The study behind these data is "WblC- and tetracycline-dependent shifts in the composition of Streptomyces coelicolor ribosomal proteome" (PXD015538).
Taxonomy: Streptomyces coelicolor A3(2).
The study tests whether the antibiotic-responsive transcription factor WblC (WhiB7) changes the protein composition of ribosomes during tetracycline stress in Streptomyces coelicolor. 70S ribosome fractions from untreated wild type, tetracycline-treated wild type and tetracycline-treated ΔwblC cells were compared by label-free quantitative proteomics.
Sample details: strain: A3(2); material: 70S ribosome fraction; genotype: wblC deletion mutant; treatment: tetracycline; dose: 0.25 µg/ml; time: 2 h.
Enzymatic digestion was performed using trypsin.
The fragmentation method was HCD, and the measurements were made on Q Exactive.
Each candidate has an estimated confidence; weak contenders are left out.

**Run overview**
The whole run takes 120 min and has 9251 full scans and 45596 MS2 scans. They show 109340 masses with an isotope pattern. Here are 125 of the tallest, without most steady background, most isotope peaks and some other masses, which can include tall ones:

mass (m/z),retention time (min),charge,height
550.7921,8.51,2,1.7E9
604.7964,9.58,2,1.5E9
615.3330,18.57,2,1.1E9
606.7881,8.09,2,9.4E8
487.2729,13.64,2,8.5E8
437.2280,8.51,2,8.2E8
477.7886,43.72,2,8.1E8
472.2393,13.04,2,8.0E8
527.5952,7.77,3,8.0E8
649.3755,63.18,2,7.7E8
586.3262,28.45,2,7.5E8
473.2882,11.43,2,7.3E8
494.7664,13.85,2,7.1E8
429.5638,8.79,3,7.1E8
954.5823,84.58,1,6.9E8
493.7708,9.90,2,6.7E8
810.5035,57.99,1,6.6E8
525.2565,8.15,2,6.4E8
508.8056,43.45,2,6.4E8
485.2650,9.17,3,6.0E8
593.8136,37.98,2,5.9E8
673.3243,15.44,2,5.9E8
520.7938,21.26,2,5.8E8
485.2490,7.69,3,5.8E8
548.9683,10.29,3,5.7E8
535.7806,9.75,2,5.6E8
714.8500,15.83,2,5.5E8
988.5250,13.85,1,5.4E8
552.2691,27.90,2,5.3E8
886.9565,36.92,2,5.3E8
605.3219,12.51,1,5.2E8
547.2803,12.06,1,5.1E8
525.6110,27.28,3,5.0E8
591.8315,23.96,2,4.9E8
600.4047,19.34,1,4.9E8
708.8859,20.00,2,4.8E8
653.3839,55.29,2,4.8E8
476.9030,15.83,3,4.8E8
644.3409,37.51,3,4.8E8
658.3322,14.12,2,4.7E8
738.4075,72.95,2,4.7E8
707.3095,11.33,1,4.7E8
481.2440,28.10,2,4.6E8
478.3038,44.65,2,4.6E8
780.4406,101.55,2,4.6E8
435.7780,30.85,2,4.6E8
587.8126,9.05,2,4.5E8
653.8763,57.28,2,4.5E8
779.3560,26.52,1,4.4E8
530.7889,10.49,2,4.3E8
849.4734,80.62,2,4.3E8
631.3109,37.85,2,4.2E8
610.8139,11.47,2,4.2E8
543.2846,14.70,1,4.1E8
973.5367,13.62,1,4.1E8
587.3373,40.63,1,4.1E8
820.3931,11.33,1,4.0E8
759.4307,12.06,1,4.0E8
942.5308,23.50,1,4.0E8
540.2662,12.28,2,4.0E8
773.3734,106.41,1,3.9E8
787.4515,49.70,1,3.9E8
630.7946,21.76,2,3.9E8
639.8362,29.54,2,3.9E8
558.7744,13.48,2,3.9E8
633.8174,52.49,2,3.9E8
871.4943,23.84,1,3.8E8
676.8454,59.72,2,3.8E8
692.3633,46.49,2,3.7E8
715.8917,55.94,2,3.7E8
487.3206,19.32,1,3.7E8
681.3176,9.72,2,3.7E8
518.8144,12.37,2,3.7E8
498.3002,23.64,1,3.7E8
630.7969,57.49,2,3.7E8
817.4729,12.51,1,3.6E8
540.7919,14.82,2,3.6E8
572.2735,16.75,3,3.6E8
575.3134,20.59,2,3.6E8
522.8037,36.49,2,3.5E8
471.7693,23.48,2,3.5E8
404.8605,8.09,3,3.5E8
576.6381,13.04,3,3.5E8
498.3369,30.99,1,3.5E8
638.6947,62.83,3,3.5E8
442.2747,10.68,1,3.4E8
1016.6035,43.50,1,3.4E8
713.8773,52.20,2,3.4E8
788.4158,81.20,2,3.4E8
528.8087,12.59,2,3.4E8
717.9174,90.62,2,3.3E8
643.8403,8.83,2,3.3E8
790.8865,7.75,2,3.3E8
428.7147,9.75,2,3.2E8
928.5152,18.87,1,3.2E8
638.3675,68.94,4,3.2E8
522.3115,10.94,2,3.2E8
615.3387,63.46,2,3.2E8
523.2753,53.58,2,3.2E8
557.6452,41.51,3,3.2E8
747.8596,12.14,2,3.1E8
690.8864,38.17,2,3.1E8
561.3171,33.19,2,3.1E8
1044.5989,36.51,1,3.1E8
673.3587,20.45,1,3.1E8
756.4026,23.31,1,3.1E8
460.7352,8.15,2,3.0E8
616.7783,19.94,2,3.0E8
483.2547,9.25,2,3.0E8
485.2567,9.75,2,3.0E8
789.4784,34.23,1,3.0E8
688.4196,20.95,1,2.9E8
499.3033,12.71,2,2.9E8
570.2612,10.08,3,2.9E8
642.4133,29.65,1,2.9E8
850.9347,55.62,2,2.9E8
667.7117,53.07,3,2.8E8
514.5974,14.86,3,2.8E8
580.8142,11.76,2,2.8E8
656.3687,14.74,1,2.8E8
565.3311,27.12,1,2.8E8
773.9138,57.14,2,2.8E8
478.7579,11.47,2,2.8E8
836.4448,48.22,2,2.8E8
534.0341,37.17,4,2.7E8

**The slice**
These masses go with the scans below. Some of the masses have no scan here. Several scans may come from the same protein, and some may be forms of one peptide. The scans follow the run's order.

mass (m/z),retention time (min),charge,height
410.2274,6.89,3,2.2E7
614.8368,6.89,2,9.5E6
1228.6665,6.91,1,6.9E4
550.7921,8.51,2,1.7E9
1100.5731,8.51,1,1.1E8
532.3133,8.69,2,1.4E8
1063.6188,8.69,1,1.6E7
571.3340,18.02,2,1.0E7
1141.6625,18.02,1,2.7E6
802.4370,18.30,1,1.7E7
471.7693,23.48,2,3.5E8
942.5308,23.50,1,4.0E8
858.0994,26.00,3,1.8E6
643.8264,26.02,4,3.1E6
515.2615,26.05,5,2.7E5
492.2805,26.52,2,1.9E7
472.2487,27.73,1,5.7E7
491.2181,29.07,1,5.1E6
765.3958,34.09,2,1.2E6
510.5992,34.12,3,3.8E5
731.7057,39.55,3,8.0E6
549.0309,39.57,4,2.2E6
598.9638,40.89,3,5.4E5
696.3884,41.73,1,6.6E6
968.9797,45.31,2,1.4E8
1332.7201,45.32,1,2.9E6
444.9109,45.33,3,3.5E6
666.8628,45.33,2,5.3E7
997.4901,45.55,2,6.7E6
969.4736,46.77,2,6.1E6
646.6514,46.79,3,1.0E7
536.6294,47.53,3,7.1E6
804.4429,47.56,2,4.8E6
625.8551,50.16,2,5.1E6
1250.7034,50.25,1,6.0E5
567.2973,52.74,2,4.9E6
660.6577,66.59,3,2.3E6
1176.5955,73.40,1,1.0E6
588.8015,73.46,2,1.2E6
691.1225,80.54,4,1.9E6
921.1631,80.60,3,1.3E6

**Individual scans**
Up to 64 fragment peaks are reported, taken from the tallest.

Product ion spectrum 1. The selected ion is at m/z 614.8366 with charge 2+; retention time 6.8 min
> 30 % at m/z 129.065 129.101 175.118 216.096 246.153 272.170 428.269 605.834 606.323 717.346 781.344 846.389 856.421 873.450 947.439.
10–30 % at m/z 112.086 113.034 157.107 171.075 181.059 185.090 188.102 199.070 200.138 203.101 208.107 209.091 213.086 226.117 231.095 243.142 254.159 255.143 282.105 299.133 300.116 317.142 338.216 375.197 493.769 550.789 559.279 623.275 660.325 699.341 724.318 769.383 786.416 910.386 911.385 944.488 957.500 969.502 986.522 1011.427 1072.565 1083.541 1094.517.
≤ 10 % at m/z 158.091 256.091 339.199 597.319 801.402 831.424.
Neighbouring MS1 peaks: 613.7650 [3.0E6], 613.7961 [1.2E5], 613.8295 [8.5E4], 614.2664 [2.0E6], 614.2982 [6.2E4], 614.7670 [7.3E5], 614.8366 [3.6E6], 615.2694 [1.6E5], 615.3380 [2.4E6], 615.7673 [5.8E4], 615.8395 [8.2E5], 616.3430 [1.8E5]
Leading candidate: KNLSGTAERPR
Confidence: 0.99
Source protein: Large ribosomal subunit protein uL18 (rplR, P46788)
Peak assignments:
112.086	immonium R-NH3
157.107	y1-H2O
158.091	y1-NH3
175.118	y1
226.117	b2-NH3
243.142	b2
254.159	y2-H2O
255.143	y2-NH3
272.170	y2
317.142	internal SGTA
338.216	b3-H2O
339.199	b3-NH3
428.269	y3
493.769	y9++
550.789	y10++
605.834	precursor-H2O++
606.323	precursor-NH3++
769.383	y7-NH3
786.416	y7
801.402	b8
856.421	y8-NH3
873.450	y8
957.500	b9
969.502	y9-NH3
986.522	y9
1083.541	y10-NH3

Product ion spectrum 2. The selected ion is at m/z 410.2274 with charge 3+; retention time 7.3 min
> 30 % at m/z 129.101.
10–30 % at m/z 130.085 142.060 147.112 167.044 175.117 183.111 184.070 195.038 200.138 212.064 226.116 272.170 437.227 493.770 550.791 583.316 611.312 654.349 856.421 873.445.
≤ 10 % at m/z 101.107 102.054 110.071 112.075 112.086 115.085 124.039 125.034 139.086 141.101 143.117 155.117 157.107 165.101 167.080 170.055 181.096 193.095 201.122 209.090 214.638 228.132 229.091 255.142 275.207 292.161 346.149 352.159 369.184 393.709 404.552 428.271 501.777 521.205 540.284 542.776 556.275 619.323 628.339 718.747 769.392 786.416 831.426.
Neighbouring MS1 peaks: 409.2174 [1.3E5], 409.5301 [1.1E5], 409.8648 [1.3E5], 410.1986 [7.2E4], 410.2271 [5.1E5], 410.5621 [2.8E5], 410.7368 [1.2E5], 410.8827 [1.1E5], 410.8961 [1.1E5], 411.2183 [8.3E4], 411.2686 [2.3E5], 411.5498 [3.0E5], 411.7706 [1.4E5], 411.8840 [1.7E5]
The same neutral mass as scan 1, at another charge and at about the same time. The peaks in common include scan 1's y1, y2, y3, y7, y8, y9++ and y10++.
Leading candidate: KNLSGTAERPR
Confidence: 0.99
Source protein: Large ribosomal subunit protein uL18 (rplR, P46788)
Peak assignments:
101.107	a1
102.054	immonium E
112.086	immonium R-NH3
157.107	y1-H2O
175.117	y1
214.638	y3++
226.116	b2-NH3
255.142	y2-NH3
272.170	y2
292.161	b6-H2O++
393.709	y7++
404.552	precursor-NH3+++
428.271	y3
437.227	y8++
493.770	y9++
540.284	y4-NH3
550.791	y10++
583.316	b6-H2O
654.349	b7-H2O
769.392	y7-NH3
786.416	y7
856.421	y8-NH3
873.445	y8

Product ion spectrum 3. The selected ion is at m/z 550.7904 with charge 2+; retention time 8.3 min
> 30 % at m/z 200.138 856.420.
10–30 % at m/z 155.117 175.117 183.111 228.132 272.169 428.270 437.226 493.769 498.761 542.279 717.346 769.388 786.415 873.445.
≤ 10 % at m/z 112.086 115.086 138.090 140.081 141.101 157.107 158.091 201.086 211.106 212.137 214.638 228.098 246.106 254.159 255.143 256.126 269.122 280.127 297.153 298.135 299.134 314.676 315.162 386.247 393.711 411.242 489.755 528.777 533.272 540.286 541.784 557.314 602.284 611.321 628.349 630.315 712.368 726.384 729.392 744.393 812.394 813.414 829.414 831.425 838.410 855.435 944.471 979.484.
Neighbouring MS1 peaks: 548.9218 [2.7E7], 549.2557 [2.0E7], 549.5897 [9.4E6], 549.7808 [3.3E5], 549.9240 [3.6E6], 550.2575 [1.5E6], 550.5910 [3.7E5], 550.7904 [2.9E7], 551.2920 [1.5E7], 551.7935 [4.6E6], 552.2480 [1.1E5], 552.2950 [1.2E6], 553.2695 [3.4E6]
Against scan 1, this peptide measures about 128.09 Da lighter. The peaks in common include scan 1's y1, y2, y3, y7, y8 and y9++. Moved by the same mass: that scan's b9 to 829.414 (b8 here).
Leading candidate: NLSGTAERPR
Confidence: 0.99
Source protein: Large ribosomal subunit protein uL18 (rplR, P46788)
Peak assignments:
112.086	immonium R-NH3
157.107	y1-H2O
158.091	y1-NH3
175.117	y1
200.138	a2
201.086	internal AE
211.106	b2-NH3
228.132	b2
246.106	internal SGT
254.159	y2-H2O
255.143	y2-NH3
272.169	y2
297.153	b3-H2O
298.135	b3-NH3
314.676	y5++
315.162	b3
393.711	y7++
411.242	y3-NH3
428.270	y3
437.226	y8++
493.769	y9++
540.286	y4-NH3
541.784	precursor-H2O++
542.279	precursor-NH3++
557.314	y4
611.321	y5-NH3
628.349	y5
712.368	y6-NH3
729.392	y6
769.388	y7-NH3
786.415	y7
829.414	b8
855.435	y8-H2O
856.420	y8-NH3
873.445	y8

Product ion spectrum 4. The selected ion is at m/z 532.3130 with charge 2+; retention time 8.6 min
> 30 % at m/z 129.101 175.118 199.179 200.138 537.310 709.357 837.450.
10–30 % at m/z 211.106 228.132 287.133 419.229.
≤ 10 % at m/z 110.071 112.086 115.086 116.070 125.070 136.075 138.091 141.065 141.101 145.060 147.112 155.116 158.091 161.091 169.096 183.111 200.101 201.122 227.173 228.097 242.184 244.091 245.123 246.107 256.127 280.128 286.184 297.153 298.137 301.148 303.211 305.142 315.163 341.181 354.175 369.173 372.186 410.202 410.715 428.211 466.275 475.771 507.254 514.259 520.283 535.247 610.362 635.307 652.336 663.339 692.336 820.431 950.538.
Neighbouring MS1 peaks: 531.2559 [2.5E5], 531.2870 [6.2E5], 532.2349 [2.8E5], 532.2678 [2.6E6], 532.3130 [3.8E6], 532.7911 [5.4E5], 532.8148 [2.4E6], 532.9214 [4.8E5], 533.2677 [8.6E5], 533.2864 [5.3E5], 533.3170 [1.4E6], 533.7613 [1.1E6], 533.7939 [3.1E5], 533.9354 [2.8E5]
Leading candidate: ILKGDAYKR
Confidence: 0.99
Source protein: Large ribosomal subunit protein uL18 (rplR, P46788)
Peak assignments:
112.086	immonium R-NH3
136.075	immonium Y
158.091	y1-NH3
175.118	y1
199.179	a2
227.173	b2
242.184	internal LK
244.091	internal GDA
286.184	y2-NH3
301.148	internal KGD
303.211	y2
372.186	internal KGDA
410.715	y7-NH3++
419.229	y7++
466.275	y3
475.771	y8++
520.283	y4-NH3
537.310	y4
635.307	y5-NH3
652.336	y5
692.336	y6-NH3
709.357	y6
820.431	y7-NH3
837.450	y7
950.538	y8

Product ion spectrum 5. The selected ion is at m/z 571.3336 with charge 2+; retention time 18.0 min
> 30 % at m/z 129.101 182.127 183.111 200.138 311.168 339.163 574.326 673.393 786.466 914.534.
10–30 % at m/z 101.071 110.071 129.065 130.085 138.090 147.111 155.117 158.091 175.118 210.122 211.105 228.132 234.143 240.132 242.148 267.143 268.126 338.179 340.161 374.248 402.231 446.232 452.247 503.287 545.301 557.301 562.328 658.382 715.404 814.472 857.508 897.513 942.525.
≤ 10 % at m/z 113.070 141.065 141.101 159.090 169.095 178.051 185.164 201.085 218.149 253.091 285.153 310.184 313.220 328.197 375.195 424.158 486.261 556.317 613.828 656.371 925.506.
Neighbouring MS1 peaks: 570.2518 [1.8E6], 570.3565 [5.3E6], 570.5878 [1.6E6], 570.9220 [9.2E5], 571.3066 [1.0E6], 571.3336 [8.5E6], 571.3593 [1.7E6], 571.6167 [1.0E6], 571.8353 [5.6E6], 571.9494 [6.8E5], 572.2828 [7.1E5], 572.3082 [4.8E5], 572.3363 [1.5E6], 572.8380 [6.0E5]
Leading candidate: QVGALVAERAK
Confidence: 0.99
Source protein: Large ribosomal subunit protein uL18 (rplR, P46788)
Peak assignments:
101.071	a1
129.065	internal GA
129.101	y1-H2O
130.085	y1-NH3
147.111	y1
200.138	a2
201.085	internal AE
210.122	b2-H2O
211.105	b2-NH3
218.149	y2
228.132	b2
242.148	internal GAL
267.143	b3-H2O
268.126	b3-NH3
285.153	b3
328.197	y6-H2O++
338.179	b4-H2O
339.163	b4-NH3
374.248	y3
452.247	b5-NH3
486.261	y4-NH3
503.287	y4
556.317	y5-H2O
557.301	y5-NH3
562.328	precursor-H2O++
574.326	y5
656.371	y6-NH3
673.393	y6
857.508	y8
897.513	y9-NH3
914.534	y9

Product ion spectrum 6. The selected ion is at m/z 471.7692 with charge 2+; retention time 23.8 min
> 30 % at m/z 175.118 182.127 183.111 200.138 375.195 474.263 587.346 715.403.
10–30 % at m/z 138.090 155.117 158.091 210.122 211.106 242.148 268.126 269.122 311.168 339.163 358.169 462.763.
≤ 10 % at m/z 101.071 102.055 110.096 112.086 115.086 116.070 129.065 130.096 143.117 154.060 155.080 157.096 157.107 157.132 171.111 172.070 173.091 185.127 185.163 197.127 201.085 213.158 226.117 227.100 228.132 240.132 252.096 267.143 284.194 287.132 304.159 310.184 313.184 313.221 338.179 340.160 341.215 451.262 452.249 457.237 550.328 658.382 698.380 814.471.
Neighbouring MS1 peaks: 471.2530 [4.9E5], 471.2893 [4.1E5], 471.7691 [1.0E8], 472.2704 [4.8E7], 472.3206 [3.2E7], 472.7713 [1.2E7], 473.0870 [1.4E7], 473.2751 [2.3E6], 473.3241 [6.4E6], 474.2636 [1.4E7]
Relative to scan 5, the neutral mass is about 199.13 Da lighter. Recurring here: that scan's b2. Shifted by that mass: that scan's y3 to 175.118 (y1 here), y4 to 304.159 (y2 here), y5 to 375.195 (y3 here), y6 to 474.263 (y4 here), y8 to 658.382 (y6 here).
Leading candidate: QVGALVAER
Confidence: 0.99
Source protein: Large ribosomal subunit protein uL18 (rplR, P46788)
Peak assignments:
101.071	a1
102.055	immonium E
112.086	immonium R-NH3
129.065	internal GA
143.117	internal VA-CO
157.096	internal VG
157.107	y1-H2O
157.132	internal AL-CO
158.091	y1-NH3
171.111	internal VA
173.091	internal AE-CO
175.118	y1
185.127	internal AL
185.163	internal LV-CO
200.138	a2
201.085	internal AE
210.122	b2-H2O
211.106	b2-NH3
213.158	internal LV
228.132	b2
242.148	internal GAL
267.143	b3-H2O
268.126	b3-NH3
284.194	internal ALV
287.132	y2-NH3
304.159	y2
338.179	b4-H2O
339.163	b4-NH3
341.215	internal VGAL
358.169	y3-NH3
375.195	y3
451.262	b5-H2O
452.249	b5-NH3
457.237	y4-NH3
462.763	precursor-H2O++
474.263	y4
550.328	b6-H2O
587.346	y5
658.382	y6
698.380	y7-NH3
715.403	y7
814.471	y8

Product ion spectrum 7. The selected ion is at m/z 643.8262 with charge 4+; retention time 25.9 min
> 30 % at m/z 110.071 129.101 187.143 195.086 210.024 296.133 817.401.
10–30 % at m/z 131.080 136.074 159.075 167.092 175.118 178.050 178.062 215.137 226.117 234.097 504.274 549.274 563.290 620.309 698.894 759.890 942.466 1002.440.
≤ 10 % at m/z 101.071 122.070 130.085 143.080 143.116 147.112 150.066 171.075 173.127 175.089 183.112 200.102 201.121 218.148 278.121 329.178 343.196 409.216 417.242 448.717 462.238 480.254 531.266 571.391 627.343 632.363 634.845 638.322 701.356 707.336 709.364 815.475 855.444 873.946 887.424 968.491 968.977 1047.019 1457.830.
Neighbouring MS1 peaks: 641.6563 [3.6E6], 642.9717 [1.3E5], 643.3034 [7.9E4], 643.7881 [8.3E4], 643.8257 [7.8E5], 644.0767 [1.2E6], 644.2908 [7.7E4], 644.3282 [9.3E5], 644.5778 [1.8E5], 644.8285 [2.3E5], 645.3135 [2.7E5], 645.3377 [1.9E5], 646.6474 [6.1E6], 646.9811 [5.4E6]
Leading candidate: GHTLASASTLDTSIRGGEADKSAQAK
Confidence: 0.99
Source protein: Large ribosomal subunit protein uL18 (rplR, P46788)
Peak assignments:
101.071	immonium Q
110.071	immonium H
129.101	y1-H2O
130.085	y1-NH3
131.080	internal AS-CO
147.112	y1
159.075	internal AS
167.092	a2
187.143	internal TL-CO
195.086	b2
200.102	internal AQ
201.121	y2-NH3
215.137	internal TL
218.148	y2
278.121	b3-H2O
296.133	b3
329.178	y3-NH3
343.196	internal LASA
409.216	b4
417.242	y4
462.238	b5-H2O
480.254	b5
504.274	y5
531.266	y11++
549.274	b6-H2O
620.309	b7-H2O
632.363	y6
638.322	b7
707.336	b8-H2O
709.364	y14++
759.890	y15++
817.401	y16++
873.946	y17++
1047.019	y21++

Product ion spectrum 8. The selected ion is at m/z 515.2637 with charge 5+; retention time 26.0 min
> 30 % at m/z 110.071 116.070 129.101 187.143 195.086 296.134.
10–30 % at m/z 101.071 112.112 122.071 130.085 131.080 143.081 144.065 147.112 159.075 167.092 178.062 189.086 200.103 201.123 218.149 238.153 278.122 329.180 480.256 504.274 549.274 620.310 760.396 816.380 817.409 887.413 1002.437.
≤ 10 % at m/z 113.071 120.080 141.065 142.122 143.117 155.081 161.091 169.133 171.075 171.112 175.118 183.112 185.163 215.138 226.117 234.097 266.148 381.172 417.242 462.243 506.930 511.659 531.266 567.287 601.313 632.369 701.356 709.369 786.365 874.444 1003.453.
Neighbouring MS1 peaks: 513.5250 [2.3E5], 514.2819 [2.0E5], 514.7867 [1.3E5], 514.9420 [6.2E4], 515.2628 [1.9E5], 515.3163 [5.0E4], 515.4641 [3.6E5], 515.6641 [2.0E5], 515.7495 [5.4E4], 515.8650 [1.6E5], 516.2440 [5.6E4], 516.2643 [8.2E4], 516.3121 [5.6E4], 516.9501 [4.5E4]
The same neutral mass as scan 7, at another charge and at about the same time. The peaks in common include that scan's y1, y2, y4, y5, y6, y11++, y14++ and y16++.
Leading candidate: GHTLASASTLDTSIRGGEADKSAQAK
Confidence: 0.99
Source protein: Large ribosomal subunit protein uL18 (rplR, P46788)
Peak assignments:
101.071	immonium Q
110.071	immonium H
129.101	y1-H2O
130.085	y1-NH3
131.080	internal AS-CO
141.065	internal AS-H2O
147.112	y1
159.075	internal AS
161.091	internal ST-CO
167.092	a2
171.075	internal ST-H2O
187.143	internal TL-CO
189.086	internal ST
195.086	b2
200.103	internal AQ
201.123	y2-NH3
215.138	internal TL
218.149	y2
278.122	b3-H2O
296.134	b3
329.180	y3-NH3
417.242	y4
462.243	b5-H2O
480.256	b5
504.274	y5
506.930	y15+++
511.659	precursor-H2O^5
531.266	y11++
549.274	b6-H2O
567.287	b6
620.310	b7-H2O
632.369	y6
709.369	y14++
817.409	y16++

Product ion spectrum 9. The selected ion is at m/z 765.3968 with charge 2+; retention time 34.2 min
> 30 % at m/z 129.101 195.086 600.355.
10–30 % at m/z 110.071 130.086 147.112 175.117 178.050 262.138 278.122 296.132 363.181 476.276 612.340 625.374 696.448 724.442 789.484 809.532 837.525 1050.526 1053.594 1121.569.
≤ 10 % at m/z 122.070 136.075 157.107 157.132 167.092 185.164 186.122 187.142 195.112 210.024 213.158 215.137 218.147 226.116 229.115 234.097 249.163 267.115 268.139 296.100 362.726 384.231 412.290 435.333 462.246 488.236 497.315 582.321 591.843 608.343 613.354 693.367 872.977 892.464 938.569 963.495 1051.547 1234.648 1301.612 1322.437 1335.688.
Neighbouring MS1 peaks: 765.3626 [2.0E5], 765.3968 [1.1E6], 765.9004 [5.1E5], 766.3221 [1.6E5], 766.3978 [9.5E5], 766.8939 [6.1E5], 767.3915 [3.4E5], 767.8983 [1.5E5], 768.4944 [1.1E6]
Leading candidate: GHTLASASTLDTSIR
Confidence: 0.99
Source protein: Large ribosomal subunit protein uL18 (rplR, P46788)
Peak assignments:
110.071	immonium H
157.107	y1-H2O
167.092	a2
175.117	y1
195.086	b2
268.139	a3
278.122	b3-H2O
296.132	b3
363.181	b8++
462.246	b5-H2O
476.276	y4
892.464	y8
963.495	y9
1050.526	y10
1121.569	y11
1234.648	y12
1335.688	y13

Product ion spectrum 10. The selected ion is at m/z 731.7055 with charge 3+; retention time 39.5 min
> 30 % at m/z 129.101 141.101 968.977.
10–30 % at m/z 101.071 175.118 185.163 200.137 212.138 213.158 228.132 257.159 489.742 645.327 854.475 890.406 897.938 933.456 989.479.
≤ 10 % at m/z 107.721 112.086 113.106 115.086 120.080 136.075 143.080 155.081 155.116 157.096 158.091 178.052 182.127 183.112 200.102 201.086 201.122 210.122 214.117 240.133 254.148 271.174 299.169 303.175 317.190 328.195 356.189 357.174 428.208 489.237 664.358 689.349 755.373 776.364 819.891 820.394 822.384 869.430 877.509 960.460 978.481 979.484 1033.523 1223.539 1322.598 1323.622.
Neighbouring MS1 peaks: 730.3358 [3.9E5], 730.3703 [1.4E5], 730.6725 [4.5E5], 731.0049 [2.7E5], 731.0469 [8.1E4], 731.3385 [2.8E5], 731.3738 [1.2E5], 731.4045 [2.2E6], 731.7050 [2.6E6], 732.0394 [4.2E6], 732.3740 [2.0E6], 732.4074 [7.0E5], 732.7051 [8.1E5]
Leading candidate: [+57.0215]-AKAAGVEAVVFDRGGNQYAGR
Confidence: 0.35
Could also be: AK[+57.0215]AAGVEAVVFDRGGNQYAGR, probability 0.35; something else, probability 0.30
Source protein: Large ribosomal subunit protein uL18 (rplR, P46788), if the peptide is right
Peak assignments under the best match:
101.071	a1
112.086	immonium R-NH3
115.086	internal AA-CO
120.080	b2-H2O++
129.101	internal GV-CO
136.075	immonium Y
143.080	internal AA
157.096	internal GV
158.091	y1-NH3
175.118	y1
200.102	internal AAG
200.137	internal KA
201.086	internal EA
228.132	internal AGV
240.133	b2-NH3
257.159	b2
271.174	internal KAA
299.169	internal AAGV
303.175	y3
328.195	b3
357.174	internal AGVE
489.742	y9++
755.373	y14++
819.891	y15++
820.394	y15++ isotope
822.384	y8
869.430	y16++
897.938	y17++
933.456	y18++
960.460	y19-NH3++
968.977	y19++
978.481	y9
979.484	y9 isotope
1223.539	y11-NH3

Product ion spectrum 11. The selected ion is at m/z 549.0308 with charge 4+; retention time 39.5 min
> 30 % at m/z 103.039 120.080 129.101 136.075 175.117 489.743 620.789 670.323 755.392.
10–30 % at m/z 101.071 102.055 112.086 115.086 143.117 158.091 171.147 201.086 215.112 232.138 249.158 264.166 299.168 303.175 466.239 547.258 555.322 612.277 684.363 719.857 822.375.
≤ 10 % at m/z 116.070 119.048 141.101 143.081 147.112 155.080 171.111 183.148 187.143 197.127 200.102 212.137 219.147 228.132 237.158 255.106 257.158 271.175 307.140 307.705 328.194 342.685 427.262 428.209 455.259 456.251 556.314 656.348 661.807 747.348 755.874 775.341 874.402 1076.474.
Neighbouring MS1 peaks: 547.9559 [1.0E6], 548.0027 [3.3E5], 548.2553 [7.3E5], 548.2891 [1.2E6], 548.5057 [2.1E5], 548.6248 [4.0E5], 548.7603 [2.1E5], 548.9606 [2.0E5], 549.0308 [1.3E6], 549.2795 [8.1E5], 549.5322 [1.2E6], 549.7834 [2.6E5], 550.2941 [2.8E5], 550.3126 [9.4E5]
Leading candidate: [+57.0215]-AKAAGVEAVVFDRGGNQYAGR
Confidence: 0.55
Could also be: AK[+57.0215]AAGVEAVVFDRGGNQYAGR, probability 0.20; something else, probability 0.25
Source protein: Large ribosomal subunit protein uL18 (rplR, P46788), if the peptide is right
Peak assignments under the best match:
101.071	a1
102.055	immonium E
112.086	immonium R-NH3
115.086	internal AA-CO
120.080	b2-H2O++
136.075	immonium Y
143.081	internal AA
143.117	internal AV-CO
158.091	y1-NH3
171.111	internal AV
175.117	y1
200.102	internal AAG
201.086	internal EA
215.112	y2-NH3
228.132	internal AGV
232.138	y2
257.158	b2
271.175	internal KAA
299.168	internal AAGV
303.175	y3
328.194	b3
342.685	b7++
456.251	b5
466.239	y4
489.743	y9++
547.258	y10++
555.322	b6
612.277	y11-NH3++
620.789	y11++
661.807	y12-NH3++
670.323	y12++
684.363	b7
719.857	y13++
755.392	b8
822.375	y8
1076.474	y10-NH3

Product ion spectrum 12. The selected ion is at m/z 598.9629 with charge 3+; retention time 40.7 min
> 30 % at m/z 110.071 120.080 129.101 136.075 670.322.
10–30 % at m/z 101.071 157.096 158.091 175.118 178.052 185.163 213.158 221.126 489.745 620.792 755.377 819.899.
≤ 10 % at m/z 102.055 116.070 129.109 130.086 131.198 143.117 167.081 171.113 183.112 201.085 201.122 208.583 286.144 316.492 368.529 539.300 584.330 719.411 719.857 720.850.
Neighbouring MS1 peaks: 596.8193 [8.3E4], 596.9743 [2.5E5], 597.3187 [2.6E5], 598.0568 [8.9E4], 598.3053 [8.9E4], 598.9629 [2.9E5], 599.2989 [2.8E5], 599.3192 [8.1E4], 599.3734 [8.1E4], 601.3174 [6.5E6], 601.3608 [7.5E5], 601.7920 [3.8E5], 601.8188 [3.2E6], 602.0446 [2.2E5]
Leading candidate: GVEAVVFDRGGNQYAGR
Confidence: 0.90
Source protein: Large ribosomal subunit protein uL18 (rplR, P46788)
Peak assignments:
101.071	immonium Q
102.055	immonium E
120.080	immonium F
129.101	a2
136.075	immonium Y
143.117	internal AV-CO
157.096	b2
158.091	y1-NH3
171.113	internal AV
175.118	y1
201.085	internal EA
489.745	y9++
620.792	y11++
670.322	y12++
719.857	y13++
755.377	y14++
819.899	y15++

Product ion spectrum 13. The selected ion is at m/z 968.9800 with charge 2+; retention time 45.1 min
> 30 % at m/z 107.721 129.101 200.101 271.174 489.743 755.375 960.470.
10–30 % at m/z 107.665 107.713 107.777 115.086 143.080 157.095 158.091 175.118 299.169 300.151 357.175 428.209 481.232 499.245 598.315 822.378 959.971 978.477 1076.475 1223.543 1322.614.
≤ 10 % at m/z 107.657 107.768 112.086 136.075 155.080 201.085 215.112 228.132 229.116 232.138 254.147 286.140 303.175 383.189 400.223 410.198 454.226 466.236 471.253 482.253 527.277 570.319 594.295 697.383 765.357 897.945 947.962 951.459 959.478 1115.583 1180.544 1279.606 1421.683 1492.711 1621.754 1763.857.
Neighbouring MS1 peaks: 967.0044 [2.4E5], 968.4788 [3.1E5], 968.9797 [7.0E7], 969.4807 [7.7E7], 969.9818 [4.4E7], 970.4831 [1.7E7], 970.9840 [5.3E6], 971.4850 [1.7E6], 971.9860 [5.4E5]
Against scan 12, this peptide measures about 142.08 Da heavier. Shared peaks include scan 12's y1, y9++ and y14++. Shifted by that mass: scan 12's b2 to 299.169 (b4 here).
Leading candidate: AAGVEAVVFDRGGNQYAGR
Confidence: 0.99
Source protein: Large ribosomal subunit protein uL18 (rplR, P46788)
Peak assignments:
112.086	immonium R-NH3
115.086	a2
129.101	internal GV-CO
136.075	immonium Y
143.080	b2
157.095	internal GV
158.091	y1-NH3
175.118	y1
200.101	b3
201.085	internal EA
215.112	y2-NH3
228.132	internal AGV
229.116	internal VE
232.138	y2
271.174	a4
299.169	b4
300.151	internal VEA
303.175	y3
357.175	internal AGVE
410.198	b5-H2O
428.209	b5
466.236	y4
471.253	a6
481.232	b6-H2O
489.743	y9++
499.245	b6
570.319	a7
594.295	y5
598.315	b7
697.383	b8
755.375	y14++
765.357	y7
822.378	y8
897.945	y17++
959.478	b10
959.971	precursor-H2O++
960.470	precursor-NH3++
978.477	y9
1076.475	y10-NH3
1115.583	b11
1223.543	y11-NH3
1322.614	y12-NH3
1421.683	y13-NH3
1492.711	y14-NH3
1621.754	y15-NH3

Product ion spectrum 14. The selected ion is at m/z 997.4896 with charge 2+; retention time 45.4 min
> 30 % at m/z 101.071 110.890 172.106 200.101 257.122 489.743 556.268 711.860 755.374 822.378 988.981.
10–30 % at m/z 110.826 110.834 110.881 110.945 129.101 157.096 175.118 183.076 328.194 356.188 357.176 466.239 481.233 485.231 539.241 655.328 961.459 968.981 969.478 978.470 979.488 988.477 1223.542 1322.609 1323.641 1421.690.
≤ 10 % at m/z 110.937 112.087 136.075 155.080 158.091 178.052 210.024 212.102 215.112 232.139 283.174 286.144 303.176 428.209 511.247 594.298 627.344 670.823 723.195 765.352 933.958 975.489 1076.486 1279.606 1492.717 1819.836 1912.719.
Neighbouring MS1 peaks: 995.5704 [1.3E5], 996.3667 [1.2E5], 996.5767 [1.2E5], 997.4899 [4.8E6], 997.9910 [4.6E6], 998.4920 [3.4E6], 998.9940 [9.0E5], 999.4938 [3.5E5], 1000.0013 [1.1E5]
Against scan 13, this peptide measures about 57.02 Da heavier. Recurring here: that scan's y3, y4, y5, y7, y8, y9, y9++ and y14++. Moved by the same mass: scan 13's b2 to 200.101, b3 to 257.122, b4 to 356.188, b5 to 485.231, b6 to 556.268.
Leading candidate: [+57.0215]-AAGVEAVVFDRGGNQYAGR
Confidence: 0.75
Could also be: something else, probability 0.25
Source protein: Large ribosomal subunit protein uL18 (rplR, P46788), if the peptide is right
Peak assignments:
101.071	a1
112.087	immonium R-NH3
129.101	internal GV-CO
136.075	immonium Y
157.096	internal GV
158.091	y1-NH3
172.106	a2
175.118	y1
200.101	b2
215.112	y2-NH3
232.139	y2
257.122	b3
286.144	y3-NH3
303.176	y3
328.194	a4
356.188	b4
357.176	internal AGVE
466.239	y4
481.233	y9-NH3++
485.231	b5
489.743	y9++
556.268	b6
594.298	y5
627.344	a7
655.328	b7
755.374	y14++
765.352	y7
822.378	y8
961.459	y9-NH3
978.470	y9
988.477	precursor-H2O++
988.981	precursor-NH3++
1076.486	y10-NH3
1223.542	y11-NH3
1322.609	y12-NH3
1421.690	y13-NH3
1492.717	y14-NH3
1819.836	b18

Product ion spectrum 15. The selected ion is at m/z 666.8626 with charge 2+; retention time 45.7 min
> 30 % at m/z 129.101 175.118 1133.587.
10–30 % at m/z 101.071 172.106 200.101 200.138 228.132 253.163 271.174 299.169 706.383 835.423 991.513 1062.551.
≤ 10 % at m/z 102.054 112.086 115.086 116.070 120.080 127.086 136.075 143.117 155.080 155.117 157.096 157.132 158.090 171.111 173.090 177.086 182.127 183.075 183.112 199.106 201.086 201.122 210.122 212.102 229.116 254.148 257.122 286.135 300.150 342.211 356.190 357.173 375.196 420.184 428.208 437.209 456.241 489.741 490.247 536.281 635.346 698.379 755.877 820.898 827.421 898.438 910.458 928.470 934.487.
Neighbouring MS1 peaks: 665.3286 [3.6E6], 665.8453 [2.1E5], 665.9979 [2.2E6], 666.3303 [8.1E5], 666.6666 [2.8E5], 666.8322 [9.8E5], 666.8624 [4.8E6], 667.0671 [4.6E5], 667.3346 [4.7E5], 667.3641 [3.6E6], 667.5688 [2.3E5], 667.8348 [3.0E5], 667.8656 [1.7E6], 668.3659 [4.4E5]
Leading candidate: AKAAGVEAVVFDR
Confidence: 0.99
Source protein: Large ribosomal subunit protein uL18 (rplR, P46788)
Peak assignments:
102.054	immonium E
112.086	immonium R-NH3
120.080	immonium F
129.101	internal GV-CO
143.117	internal AV-CO
157.096	internal GV
158.090	y1-NH3
171.111	internal AV
173.090	internal EA-CO
175.118	y1
182.127	b2-H2O
183.075	internal EA-H2O
183.112	b2-NH3
200.101	internal AAG
200.138	b2
201.086	internal EA
201.122	internal VE-CO
228.132	internal AGV
229.116	internal VE
253.163	b3-H2O
254.148	b3-NH3
271.174	b3
286.135	internal GVE
299.169	internal AAGV
342.211	b4
357.173	internal AGVE
420.184	y3-NH3
437.209	y3
536.281	y4
635.346	y5
698.379	b8
706.383	y6
835.423	y7
934.487	y8
991.513	y9
1062.551	y10
1133.587	y11

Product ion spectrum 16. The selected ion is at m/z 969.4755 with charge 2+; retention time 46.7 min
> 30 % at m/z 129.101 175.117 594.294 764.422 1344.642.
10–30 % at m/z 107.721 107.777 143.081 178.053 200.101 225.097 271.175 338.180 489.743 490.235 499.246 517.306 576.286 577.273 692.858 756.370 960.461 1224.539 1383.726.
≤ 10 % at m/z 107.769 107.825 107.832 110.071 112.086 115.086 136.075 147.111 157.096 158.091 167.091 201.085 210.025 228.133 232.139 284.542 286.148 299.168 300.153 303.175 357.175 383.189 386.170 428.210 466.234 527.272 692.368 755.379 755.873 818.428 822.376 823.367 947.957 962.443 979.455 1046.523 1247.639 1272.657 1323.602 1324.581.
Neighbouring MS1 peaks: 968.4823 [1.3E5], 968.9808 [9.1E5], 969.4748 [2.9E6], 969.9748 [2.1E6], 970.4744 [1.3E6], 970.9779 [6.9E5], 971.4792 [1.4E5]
Relative to scan 13, this peptide measures about 0.99 Da heavier. Shared peaks include that scan's b4, b5, b6, y1, y2, y3, y4 and y5. Shifted by that mass, divided by the ion's charge: that scan's y8 to 823.367, y9 to 979.455, y9++ to 490.235, y14++ to 755.873.
Leading candidate: AAGVEAVVFDRGGN[+0.9840]QYAGR
Confidence: 0.99
Source protein: Large ribosomal subunit protein uL18 (rplR, P46788)
Peak assignments:
112.086	immonium R-NH3
115.086	a2
129.101	internal GV-CO
136.075	immonium Y
143.081	b2
157.096	internal GV
158.091	y1-NH3
175.117	y1
200.101	b3
201.085	internal EA
228.133	internal AGV
232.139	y2
271.175	a4
286.148	y3-NH3
299.168	b4
300.153	internal VEA
303.175	y3
357.175	internal AGVE
428.210	b5
466.234	y4
490.235	y9++
499.246	b6
577.273	y5-NH3
594.294	y5
755.873	y14++
756.370	y14++ isotope
823.367	y8
960.461	precursor-H2O++
962.443	y9-NH3
979.455	y9
1224.539	y11-NH3
1323.602	y12-NH3
1344.642	b14

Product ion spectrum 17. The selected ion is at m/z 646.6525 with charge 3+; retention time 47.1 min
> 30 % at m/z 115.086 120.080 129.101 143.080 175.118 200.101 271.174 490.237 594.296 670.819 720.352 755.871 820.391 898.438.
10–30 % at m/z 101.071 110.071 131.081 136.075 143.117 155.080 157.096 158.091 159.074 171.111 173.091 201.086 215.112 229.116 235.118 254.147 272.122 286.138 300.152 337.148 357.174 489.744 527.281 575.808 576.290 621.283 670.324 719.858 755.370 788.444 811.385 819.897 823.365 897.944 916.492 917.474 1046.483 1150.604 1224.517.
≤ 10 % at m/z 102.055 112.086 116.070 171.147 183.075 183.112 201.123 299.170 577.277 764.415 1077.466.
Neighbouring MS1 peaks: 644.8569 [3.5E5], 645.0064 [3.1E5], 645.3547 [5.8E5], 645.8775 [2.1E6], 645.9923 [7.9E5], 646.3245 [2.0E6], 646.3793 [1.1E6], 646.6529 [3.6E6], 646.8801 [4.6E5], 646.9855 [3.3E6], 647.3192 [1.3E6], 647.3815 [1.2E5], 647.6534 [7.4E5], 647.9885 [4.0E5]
The same neutral mass as scan 16, in a different charge state and at about the same time. The peaks in common include that scan's b2, b3, b4, y1, y5, y8, y9++ and y14++.
Leading candidate: AAGVEAVVFDRGGN[+0.9840]QYAGR
Confidence: 0.98
Source protein: Large ribosomal subunit protein uL18 (rplR, P46788)
Peak assignments:
101.071	immonium Q
102.055	immonium E
112.086	immonium R-NH3
115.086	a2
120.080	immonium F
129.101	internal GV-CO
136.075	immonium Y
143.080	b2
143.117	internal AV-CO
157.096	internal GV
158.091	y1-NH3
171.111	internal AV
173.091	internal EA-CO
175.118	y1
183.075	internal EA-H2O
200.101	b3
201.086	internal EA
201.123	internal VE-CO
215.112	y2-NH3
229.116	internal VE
271.174	a4
286.138	internal GVE
299.170	b4
300.152	internal VEA
357.174	internal AGVE
490.237	y9++
594.296	y5
621.283	y11++
670.819	y12++
720.352	y13++
755.871	y14++
811.385	y15-H2O++
820.391	y15++
823.365	y8
898.438	y17++
1077.466	y10-NH3

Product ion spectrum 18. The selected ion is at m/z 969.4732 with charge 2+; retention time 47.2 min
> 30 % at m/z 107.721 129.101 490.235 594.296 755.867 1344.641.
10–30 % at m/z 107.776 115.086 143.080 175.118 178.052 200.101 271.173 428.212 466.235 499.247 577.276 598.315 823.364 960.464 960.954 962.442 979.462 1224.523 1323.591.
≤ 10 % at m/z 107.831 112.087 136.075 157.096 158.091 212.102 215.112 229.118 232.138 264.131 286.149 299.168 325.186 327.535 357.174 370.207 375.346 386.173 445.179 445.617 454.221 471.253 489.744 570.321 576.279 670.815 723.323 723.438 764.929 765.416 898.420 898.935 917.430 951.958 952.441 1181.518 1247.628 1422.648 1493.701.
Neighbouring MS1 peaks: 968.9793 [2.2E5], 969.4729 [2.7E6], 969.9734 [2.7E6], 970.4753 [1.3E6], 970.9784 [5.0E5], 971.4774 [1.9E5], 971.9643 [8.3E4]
Same neutral mass as scan 17, in a different charge state and at about the same time. The peaks in common include scan 17's b3, b4, y1, y5, y8, y9++, y12++ and y14++.
Leading candidate: AAGVEAVVFDRGGN[+0.9840]QYAGR
Confidence: 0.99
Source protein: Large ribosomal subunit protein uL18 (rplR, P46788)
Peak assignments:
112.087	immonium R-NH3
115.086	a2
129.101	internal GV-CO
136.075	immonium Y
143.080	b2
157.096	internal GV
158.091	y1-NH3
175.118	y1
200.101	b3
215.112	y2-NH3
229.118	internal VE
232.138	y2
271.173	a4
286.149	y3-NH3
299.168	b4
357.174	internal AGVE
386.173	internal DRGG
428.212	b5
466.235	y4
471.253	a6
490.235	y9++
499.247	b6
570.321	a7
594.296	y5
598.315	b7
670.815	y12++
755.867	y14++
823.364	y8
960.464	precursor-H2O++
960.954	precursor-NH3++
962.442	y9-NH3
979.462	y9
1224.523	y11-NH3
1323.591	y12-NH3
1344.641	b14
1493.701	y14-NH3

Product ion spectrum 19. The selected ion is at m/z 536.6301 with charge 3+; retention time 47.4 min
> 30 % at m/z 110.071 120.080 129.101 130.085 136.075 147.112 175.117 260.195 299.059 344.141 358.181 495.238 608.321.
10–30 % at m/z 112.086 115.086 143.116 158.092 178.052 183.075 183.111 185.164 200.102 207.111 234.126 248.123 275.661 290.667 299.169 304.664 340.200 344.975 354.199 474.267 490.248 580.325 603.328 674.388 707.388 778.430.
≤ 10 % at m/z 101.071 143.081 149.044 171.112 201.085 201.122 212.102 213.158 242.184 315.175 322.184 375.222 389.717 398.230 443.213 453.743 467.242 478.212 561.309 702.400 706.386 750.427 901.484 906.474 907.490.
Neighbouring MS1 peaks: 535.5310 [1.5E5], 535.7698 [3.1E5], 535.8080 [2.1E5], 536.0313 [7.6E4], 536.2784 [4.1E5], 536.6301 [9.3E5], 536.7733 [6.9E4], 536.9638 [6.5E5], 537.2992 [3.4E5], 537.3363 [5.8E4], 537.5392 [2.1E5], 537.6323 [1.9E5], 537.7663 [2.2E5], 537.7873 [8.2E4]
Leading candidate: SNRHIVAQVIDDIK
Confidence: 0.99
Source protein: Large ribosomal subunit protein uL18 (rplR, P46788)
Peak assignments:
101.071	immonium Q
110.071	immonium H
112.086	immonium R-NH3
129.101	y1-H2O
130.085	y1-NH3
143.116	internal VA-CO
147.112	y1
171.112	internal VA
185.164	internal IV-CO
200.102	internal AQ
213.158	internal IV
242.184	y2-H2O
248.123	b4++
260.195	y2
299.169	internal VAQ
304.664	b5++
344.141	internal IDD
354.199	b6++
358.181	b3
375.222	y3
389.717	b7++
443.213	internal VIDD
453.743	b8++
467.242	a4
478.212	b4-NH3
490.248	y4
495.238	b4
580.325	a5
603.328	y5
608.321	b5
702.400	y6
707.388	b6
750.427	a7
778.430	b7
901.484	y8

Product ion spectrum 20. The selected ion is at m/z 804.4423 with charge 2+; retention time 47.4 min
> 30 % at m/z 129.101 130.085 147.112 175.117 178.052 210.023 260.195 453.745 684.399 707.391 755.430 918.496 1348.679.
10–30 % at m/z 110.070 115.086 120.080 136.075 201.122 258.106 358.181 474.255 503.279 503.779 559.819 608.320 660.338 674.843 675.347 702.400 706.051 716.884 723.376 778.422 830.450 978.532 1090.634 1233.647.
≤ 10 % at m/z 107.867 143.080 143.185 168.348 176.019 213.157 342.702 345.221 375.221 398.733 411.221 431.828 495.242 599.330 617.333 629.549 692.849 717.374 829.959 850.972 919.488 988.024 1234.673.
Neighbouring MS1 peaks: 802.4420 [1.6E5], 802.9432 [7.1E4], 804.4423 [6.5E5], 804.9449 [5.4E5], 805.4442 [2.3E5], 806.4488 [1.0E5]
The same neutral mass as scan 19, at another charge and at about the same time. The peaks in common include that scan's b5, b6, b7, b8++, y1, y2, y3 and y6.
Leading candidate: SNRHIVAQVIDDIK
Confidence: 0.99
Source protein: Large ribosomal subunit protein uL18 (rplR, P46788)
Peak assignments:
110.070	immonium H
129.101	y1-H2O
130.085	y1-NH3
147.112	y1
213.157	internal IV
260.195	y2
358.181	b3
375.221	y3
453.745	b8++
495.242	b4
503.279	b9++
503.779	b9++ isotope
559.819	b10++
608.320	b5
617.333	b11++
674.843	b12++
675.347	b12++ isotope
702.400	y6
707.391	b6
778.422	b7
830.450	y7
1233.647	b11
1348.679	b12

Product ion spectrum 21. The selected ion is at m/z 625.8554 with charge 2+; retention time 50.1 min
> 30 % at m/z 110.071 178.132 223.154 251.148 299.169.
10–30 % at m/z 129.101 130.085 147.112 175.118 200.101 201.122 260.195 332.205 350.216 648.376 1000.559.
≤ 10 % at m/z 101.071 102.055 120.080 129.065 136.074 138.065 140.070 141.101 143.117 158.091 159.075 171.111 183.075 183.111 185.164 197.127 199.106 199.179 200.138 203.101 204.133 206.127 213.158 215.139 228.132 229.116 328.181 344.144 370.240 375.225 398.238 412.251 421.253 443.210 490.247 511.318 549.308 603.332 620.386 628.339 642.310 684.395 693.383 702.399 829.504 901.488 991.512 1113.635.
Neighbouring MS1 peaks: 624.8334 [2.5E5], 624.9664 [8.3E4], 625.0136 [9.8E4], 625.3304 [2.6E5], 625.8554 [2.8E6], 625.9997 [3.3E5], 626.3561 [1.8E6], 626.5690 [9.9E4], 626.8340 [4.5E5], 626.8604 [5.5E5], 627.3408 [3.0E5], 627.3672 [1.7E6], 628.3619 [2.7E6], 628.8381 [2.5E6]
Against scan 19, this peptide measures about 357.17 Da lighter. Shared peaks include that scan's y1, y2, y3, y4, y5, y6 and y8. Shifted by that mass: that scan's b5 to 251.148 (b2 here), b6 to 350.216 (b3 here), b7 to 421.253 (b4 here).
Leading candidate: HIVAQVIDDIK
Confidence: 0.99
Source protein: Large ribosomal subunit protein uL18 (rplR, P46788)
Peak assignments:
101.071	immonium Q
110.071	immonium H
129.101	y1-H2O
130.085	y1-NH3
143.117	internal VA-CO
147.112	y1
171.111	internal VA
185.164	internal IV-CO
200.101	internal AQ
200.138	internal QV-CO
201.122	internal ID-CO
213.158	internal IV
223.154	a2
228.132	internal QV
229.116	internal ID
251.148	b2
260.195	y2
299.169	internal VAQ
328.181	internal VID
332.205	b3-H2O
344.144	internal IDD
350.216	b3
375.225	y3
398.238	internal VAQV
412.251	internal IVAQ
421.253	b4
443.210	internal VIDD
490.247	y4
549.308	b5
603.332	y5
620.386	a6
648.376	b6
684.395	y6-H2O
702.399	y6
901.488	y8
991.512	b9
1000.559	y9
1113.635	y10

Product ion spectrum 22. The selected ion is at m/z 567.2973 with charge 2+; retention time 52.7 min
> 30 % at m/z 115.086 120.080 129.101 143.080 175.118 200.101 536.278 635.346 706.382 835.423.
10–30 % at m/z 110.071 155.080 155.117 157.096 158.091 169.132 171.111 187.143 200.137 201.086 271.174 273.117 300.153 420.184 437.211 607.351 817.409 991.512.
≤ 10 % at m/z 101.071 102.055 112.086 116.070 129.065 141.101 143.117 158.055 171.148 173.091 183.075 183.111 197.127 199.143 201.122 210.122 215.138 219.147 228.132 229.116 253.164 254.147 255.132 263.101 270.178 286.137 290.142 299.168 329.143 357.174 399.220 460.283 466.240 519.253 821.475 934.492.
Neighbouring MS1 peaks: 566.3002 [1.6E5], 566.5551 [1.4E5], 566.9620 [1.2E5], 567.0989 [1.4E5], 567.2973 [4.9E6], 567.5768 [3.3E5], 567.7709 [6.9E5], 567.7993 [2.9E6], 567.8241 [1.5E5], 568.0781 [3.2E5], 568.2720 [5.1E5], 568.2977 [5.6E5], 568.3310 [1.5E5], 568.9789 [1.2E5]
Compared with scan 15, the neutral mass is about 199.13 Da lighter. The peaks in common include that scan's y1, y3, y4, y5, y6, y7, y8 and y9. Shifted by that mass: that scan's b4 to 143.080 (b2 here).
Leading candidate: AAGVEAVVFDR
Confidence: 0.99
Source protein: Large ribosomal subunit protein uL18 (rplR, P46788)
Peak assignments:
101.071	internal AG-CO
102.055	immonium E
112.086	immonium R-NH3
115.086	a2
120.080	immonium F
129.065	internal AG
129.101	internal GV-CO
143.080	b2
143.117	internal AV-CO
157.096	internal GV
158.091	y1-NH3
171.111	internal AV
171.148	internal VV-CO
173.091	internal EA-CO
175.118	y1
183.075	internal EA-H2O
199.143	internal VV
200.101	b3
201.086	internal EA
201.122	internal VE-CO
228.132	internal AGV
229.116	internal VE
263.101	internal FD
270.178	internal AVV
271.174	a4
273.117	y2-NH3
286.137	internal GVE
290.142	y2
299.168	b4
300.153	internal VEA
357.174	internal AGVE
399.220	internal VEAV
420.184	y3-NH3
437.211	y3
519.253	y4-NH3
536.278	y4
635.346	y5
706.382	y6
817.409	y7-H2O
835.423	y7
934.492	y8
991.512	y9

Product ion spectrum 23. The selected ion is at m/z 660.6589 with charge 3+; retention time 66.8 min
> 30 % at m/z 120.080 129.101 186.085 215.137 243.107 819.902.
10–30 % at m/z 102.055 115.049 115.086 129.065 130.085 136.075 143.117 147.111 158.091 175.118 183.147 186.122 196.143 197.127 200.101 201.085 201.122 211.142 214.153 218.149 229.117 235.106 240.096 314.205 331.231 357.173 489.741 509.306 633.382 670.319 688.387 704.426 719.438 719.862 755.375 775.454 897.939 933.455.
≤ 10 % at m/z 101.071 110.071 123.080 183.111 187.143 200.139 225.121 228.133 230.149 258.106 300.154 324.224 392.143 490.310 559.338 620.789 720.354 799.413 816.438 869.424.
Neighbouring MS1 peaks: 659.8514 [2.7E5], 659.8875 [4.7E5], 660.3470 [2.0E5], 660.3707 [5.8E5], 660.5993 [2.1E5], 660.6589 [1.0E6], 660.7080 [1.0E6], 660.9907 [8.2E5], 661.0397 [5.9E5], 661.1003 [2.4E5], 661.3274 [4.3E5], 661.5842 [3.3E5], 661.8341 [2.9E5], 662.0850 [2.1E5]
Relative to scan 13, this peptide measures about 43.01 Da heavier. The peaks in common include scan 13's y1, y9++, y14++ and y17++. Shifted by that mass: scan 13's b2 to 186.085, b3 to 243.107.
Leading candidate: [+43.0058]-AAGVEAVVFDRGGNQYAGR
Confidence: 0.80
Could also be: something else, probability 0.20
Source protein: Large ribosomal subunit protein uL18 (rplR, P46788), if the peptide is right
Peak assignments:
101.071	immonium Q
102.055	immonium E
115.049	b1
120.080	immonium F
136.075	immonium Y
158.091	a2
175.118	y1
186.085	b2
228.133	internal AGV
243.107	b3
300.154	internal VEA
357.173	internal AGVE
489.741	y9++
620.789	y11++
670.319	y12++
719.862	y13++
755.375	y14++
819.902	y15++
869.424	y16++
897.939	y17++
933.455	y18++

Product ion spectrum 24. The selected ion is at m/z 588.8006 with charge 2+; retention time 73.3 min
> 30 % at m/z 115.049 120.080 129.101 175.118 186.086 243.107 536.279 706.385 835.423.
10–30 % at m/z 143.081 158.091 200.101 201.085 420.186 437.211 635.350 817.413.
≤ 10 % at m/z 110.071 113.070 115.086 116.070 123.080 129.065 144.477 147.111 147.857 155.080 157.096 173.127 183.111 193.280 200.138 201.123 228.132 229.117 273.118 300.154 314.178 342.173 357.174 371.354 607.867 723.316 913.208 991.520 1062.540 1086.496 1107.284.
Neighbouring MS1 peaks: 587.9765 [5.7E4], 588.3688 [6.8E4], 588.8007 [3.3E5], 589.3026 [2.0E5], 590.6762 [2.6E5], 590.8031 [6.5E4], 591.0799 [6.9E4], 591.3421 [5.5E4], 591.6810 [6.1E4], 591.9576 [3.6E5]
Against scan 22, this peptide measures about 43.01 Da heavier. Recurring here: that scan's y1, y3, y4, y5, y6, y7 and y9. Moved by the same mass: scan 22's b2 to 186.086, b3 to 243.107, b4 to 342.173.
Leading candidate: [+43.0058]-AAGVEAVVFDR
Confidence: 0.90
Source protein: Large ribosomal subunit protein uL18 (rplR, P46788)
Peak assignments:
115.049	b1
120.080	immonium F
129.065	internal AG
129.101	internal GV-CO
157.096	internal GV
158.091	a2
175.118	y1
186.086	b2
201.085	internal EA
201.123	internal VE-CO
228.132	internal AGV
229.117	internal VE
243.107	b3
273.118	y2-NH3
300.154	internal VEA
314.178	a4
342.173	b4
357.174	internal AGVE
420.186	y3-NH3
437.211	y3
536.279	y4
635.350	y5
706.385	y6
817.413	y7-H2O
835.423	y7
991.520	y9
1062.540	y10

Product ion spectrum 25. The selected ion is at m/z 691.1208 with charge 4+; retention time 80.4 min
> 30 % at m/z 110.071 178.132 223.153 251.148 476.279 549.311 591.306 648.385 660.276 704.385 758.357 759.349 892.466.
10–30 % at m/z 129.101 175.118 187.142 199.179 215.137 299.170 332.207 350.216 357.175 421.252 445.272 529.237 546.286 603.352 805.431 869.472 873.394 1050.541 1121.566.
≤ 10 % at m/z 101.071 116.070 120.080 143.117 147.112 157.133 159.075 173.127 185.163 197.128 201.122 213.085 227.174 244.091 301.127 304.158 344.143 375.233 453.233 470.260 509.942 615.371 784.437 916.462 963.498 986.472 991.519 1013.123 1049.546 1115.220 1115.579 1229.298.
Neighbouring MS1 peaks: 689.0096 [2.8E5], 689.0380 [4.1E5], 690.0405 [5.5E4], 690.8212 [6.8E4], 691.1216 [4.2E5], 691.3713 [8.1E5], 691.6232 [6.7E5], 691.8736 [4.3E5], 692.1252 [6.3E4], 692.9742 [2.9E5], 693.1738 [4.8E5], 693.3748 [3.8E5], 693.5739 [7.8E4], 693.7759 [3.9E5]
Against scan 9, the neutral mass is about 1231.68 Da heavier. The peaks in common include scan 9's y1, y4, y8, y9, y10 and y11.
Leading candidate: HIVAQVIDDIKGHTLASASTLDTSIR
Confidence: 0.99
Source protein: Large ribosomal subunit protein uL18 (rplR, P46788)
Peak assignments:
101.071	immonium Q
110.071	immonium H
159.075	internal AS
173.127	internal SI-CO
175.118	y1
187.142	internal TL-CO
197.128	internal TL-H2O
201.122	internal SI
215.137	internal TL
223.153	a2
251.148	b2
299.170	internal VAQ
332.207	b3-H2O
344.143	internal IDD
350.216	b3
375.233	y3
421.252	b4
476.279	y4
509.942	b14+++
549.311	b5
591.306	y5
648.385	b6
704.385	y6
805.431	y7
892.466	y8
963.498	y9
991.519	b9
1050.541	y10
1121.566	y11

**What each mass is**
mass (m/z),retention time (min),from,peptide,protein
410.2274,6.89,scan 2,KNLSGTAERPR,rplR
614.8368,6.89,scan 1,KNLSGTAERPR,rplR
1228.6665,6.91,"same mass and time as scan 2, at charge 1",KNLSGTAERPR,rplR
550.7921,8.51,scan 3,NLSGTAERPR,rplR
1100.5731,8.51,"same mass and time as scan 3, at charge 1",NLSGTAERPR,rplR
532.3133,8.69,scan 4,ILKGDAYKR,rplR
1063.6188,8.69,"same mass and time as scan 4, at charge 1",ILKGDAYKR,rplR
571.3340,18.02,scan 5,QVGALVAERAK,rplR
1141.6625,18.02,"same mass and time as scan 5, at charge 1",QVGALVAERAK,rplR
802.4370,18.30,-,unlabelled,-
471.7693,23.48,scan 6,QVGALVAER,rplR
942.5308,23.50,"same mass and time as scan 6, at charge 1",QVGALVAER,rplR
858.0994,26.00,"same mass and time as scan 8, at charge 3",GHTLASASTLDTSIRGGEADKSAQAK,rplR
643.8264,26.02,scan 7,GHTLASASTLDTSIRGGEADKSAQAK,rplR
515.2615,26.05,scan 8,GHTLASASTLDTSIRGGEADKSAQAK,rplR
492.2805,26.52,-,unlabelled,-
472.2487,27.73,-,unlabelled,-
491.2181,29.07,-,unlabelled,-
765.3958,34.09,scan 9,GHTLASASTLDTSIR,rplR
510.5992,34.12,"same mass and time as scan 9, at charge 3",GHTLASASTLDTSIR,rplR
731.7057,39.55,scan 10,[+57.0215]-AKAAGVEAVVFDRGGNQYAGR (only a guess),"rplR, if the peptide is right"
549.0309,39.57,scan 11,[+57.0215]-AKAAGVEAVVFDRGGNQYAGR (uncertain),"rplR, if the peptide is right"
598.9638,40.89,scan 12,GVEAVVFDRGGNQYAGR,rplR
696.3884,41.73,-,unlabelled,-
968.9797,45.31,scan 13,AAGVEAVVFDRGGNQYAGR,rplR
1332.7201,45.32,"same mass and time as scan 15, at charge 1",AKAAGVEAVVFDR,rplR
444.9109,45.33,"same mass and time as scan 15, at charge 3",AKAAGVEAVVFDR,rplR
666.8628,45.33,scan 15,AKAAGVEAVVFDR,rplR
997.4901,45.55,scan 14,[+57.0215]-AAGVEAVVFDRGGNQYAGR (uncertain),"rplR, if the peptide is right"
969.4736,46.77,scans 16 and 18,AAGVEAVVFDRGGN[+0.9840]QYAGR,rplR
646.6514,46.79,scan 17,AAGVEAVVFDRGGN[+0.9840]QYAGR,rplR
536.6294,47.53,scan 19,SNRHIVAQVIDDIK,rplR
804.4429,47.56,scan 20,SNRHIVAQVIDDIK,rplR
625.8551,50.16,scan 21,HIVAQVIDDIK,rplR
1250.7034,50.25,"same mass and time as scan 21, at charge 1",HIVAQVIDDIK,rplR
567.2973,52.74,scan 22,AAGVEAVVFDR,rplR
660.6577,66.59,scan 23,[+43.0058]-AAGVEAVVFDRGGNQYAGR (uncertain),"rplR, if the peptide is right"
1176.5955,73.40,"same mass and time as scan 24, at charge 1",[+43.0058]-AAGVEAVVFDR,rplR
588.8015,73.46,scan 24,[+43.0058]-AAGVEAVVFDR,rplR
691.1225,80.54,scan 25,HIVAQVIDDIKGHTLASASTLDTSIR,rplR
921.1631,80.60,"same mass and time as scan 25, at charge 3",HIVAQVIDDIKGHTLASASTLDTSIR,rplR

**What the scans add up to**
- Scans 1, 2, 3, 4, 5, 6, 7, 8, 9, 12, 13, 15, 16, 17, 18, 19, 20, 21, 22, 24 and 25: 14 peptides of Large ribosomal subunit protein uL18 (rplR, P46788). These scans cover residues 7-15, 27-37 and 43-112 of its 127 residues. Scans 10, 11, 14 and 23 may belong here too.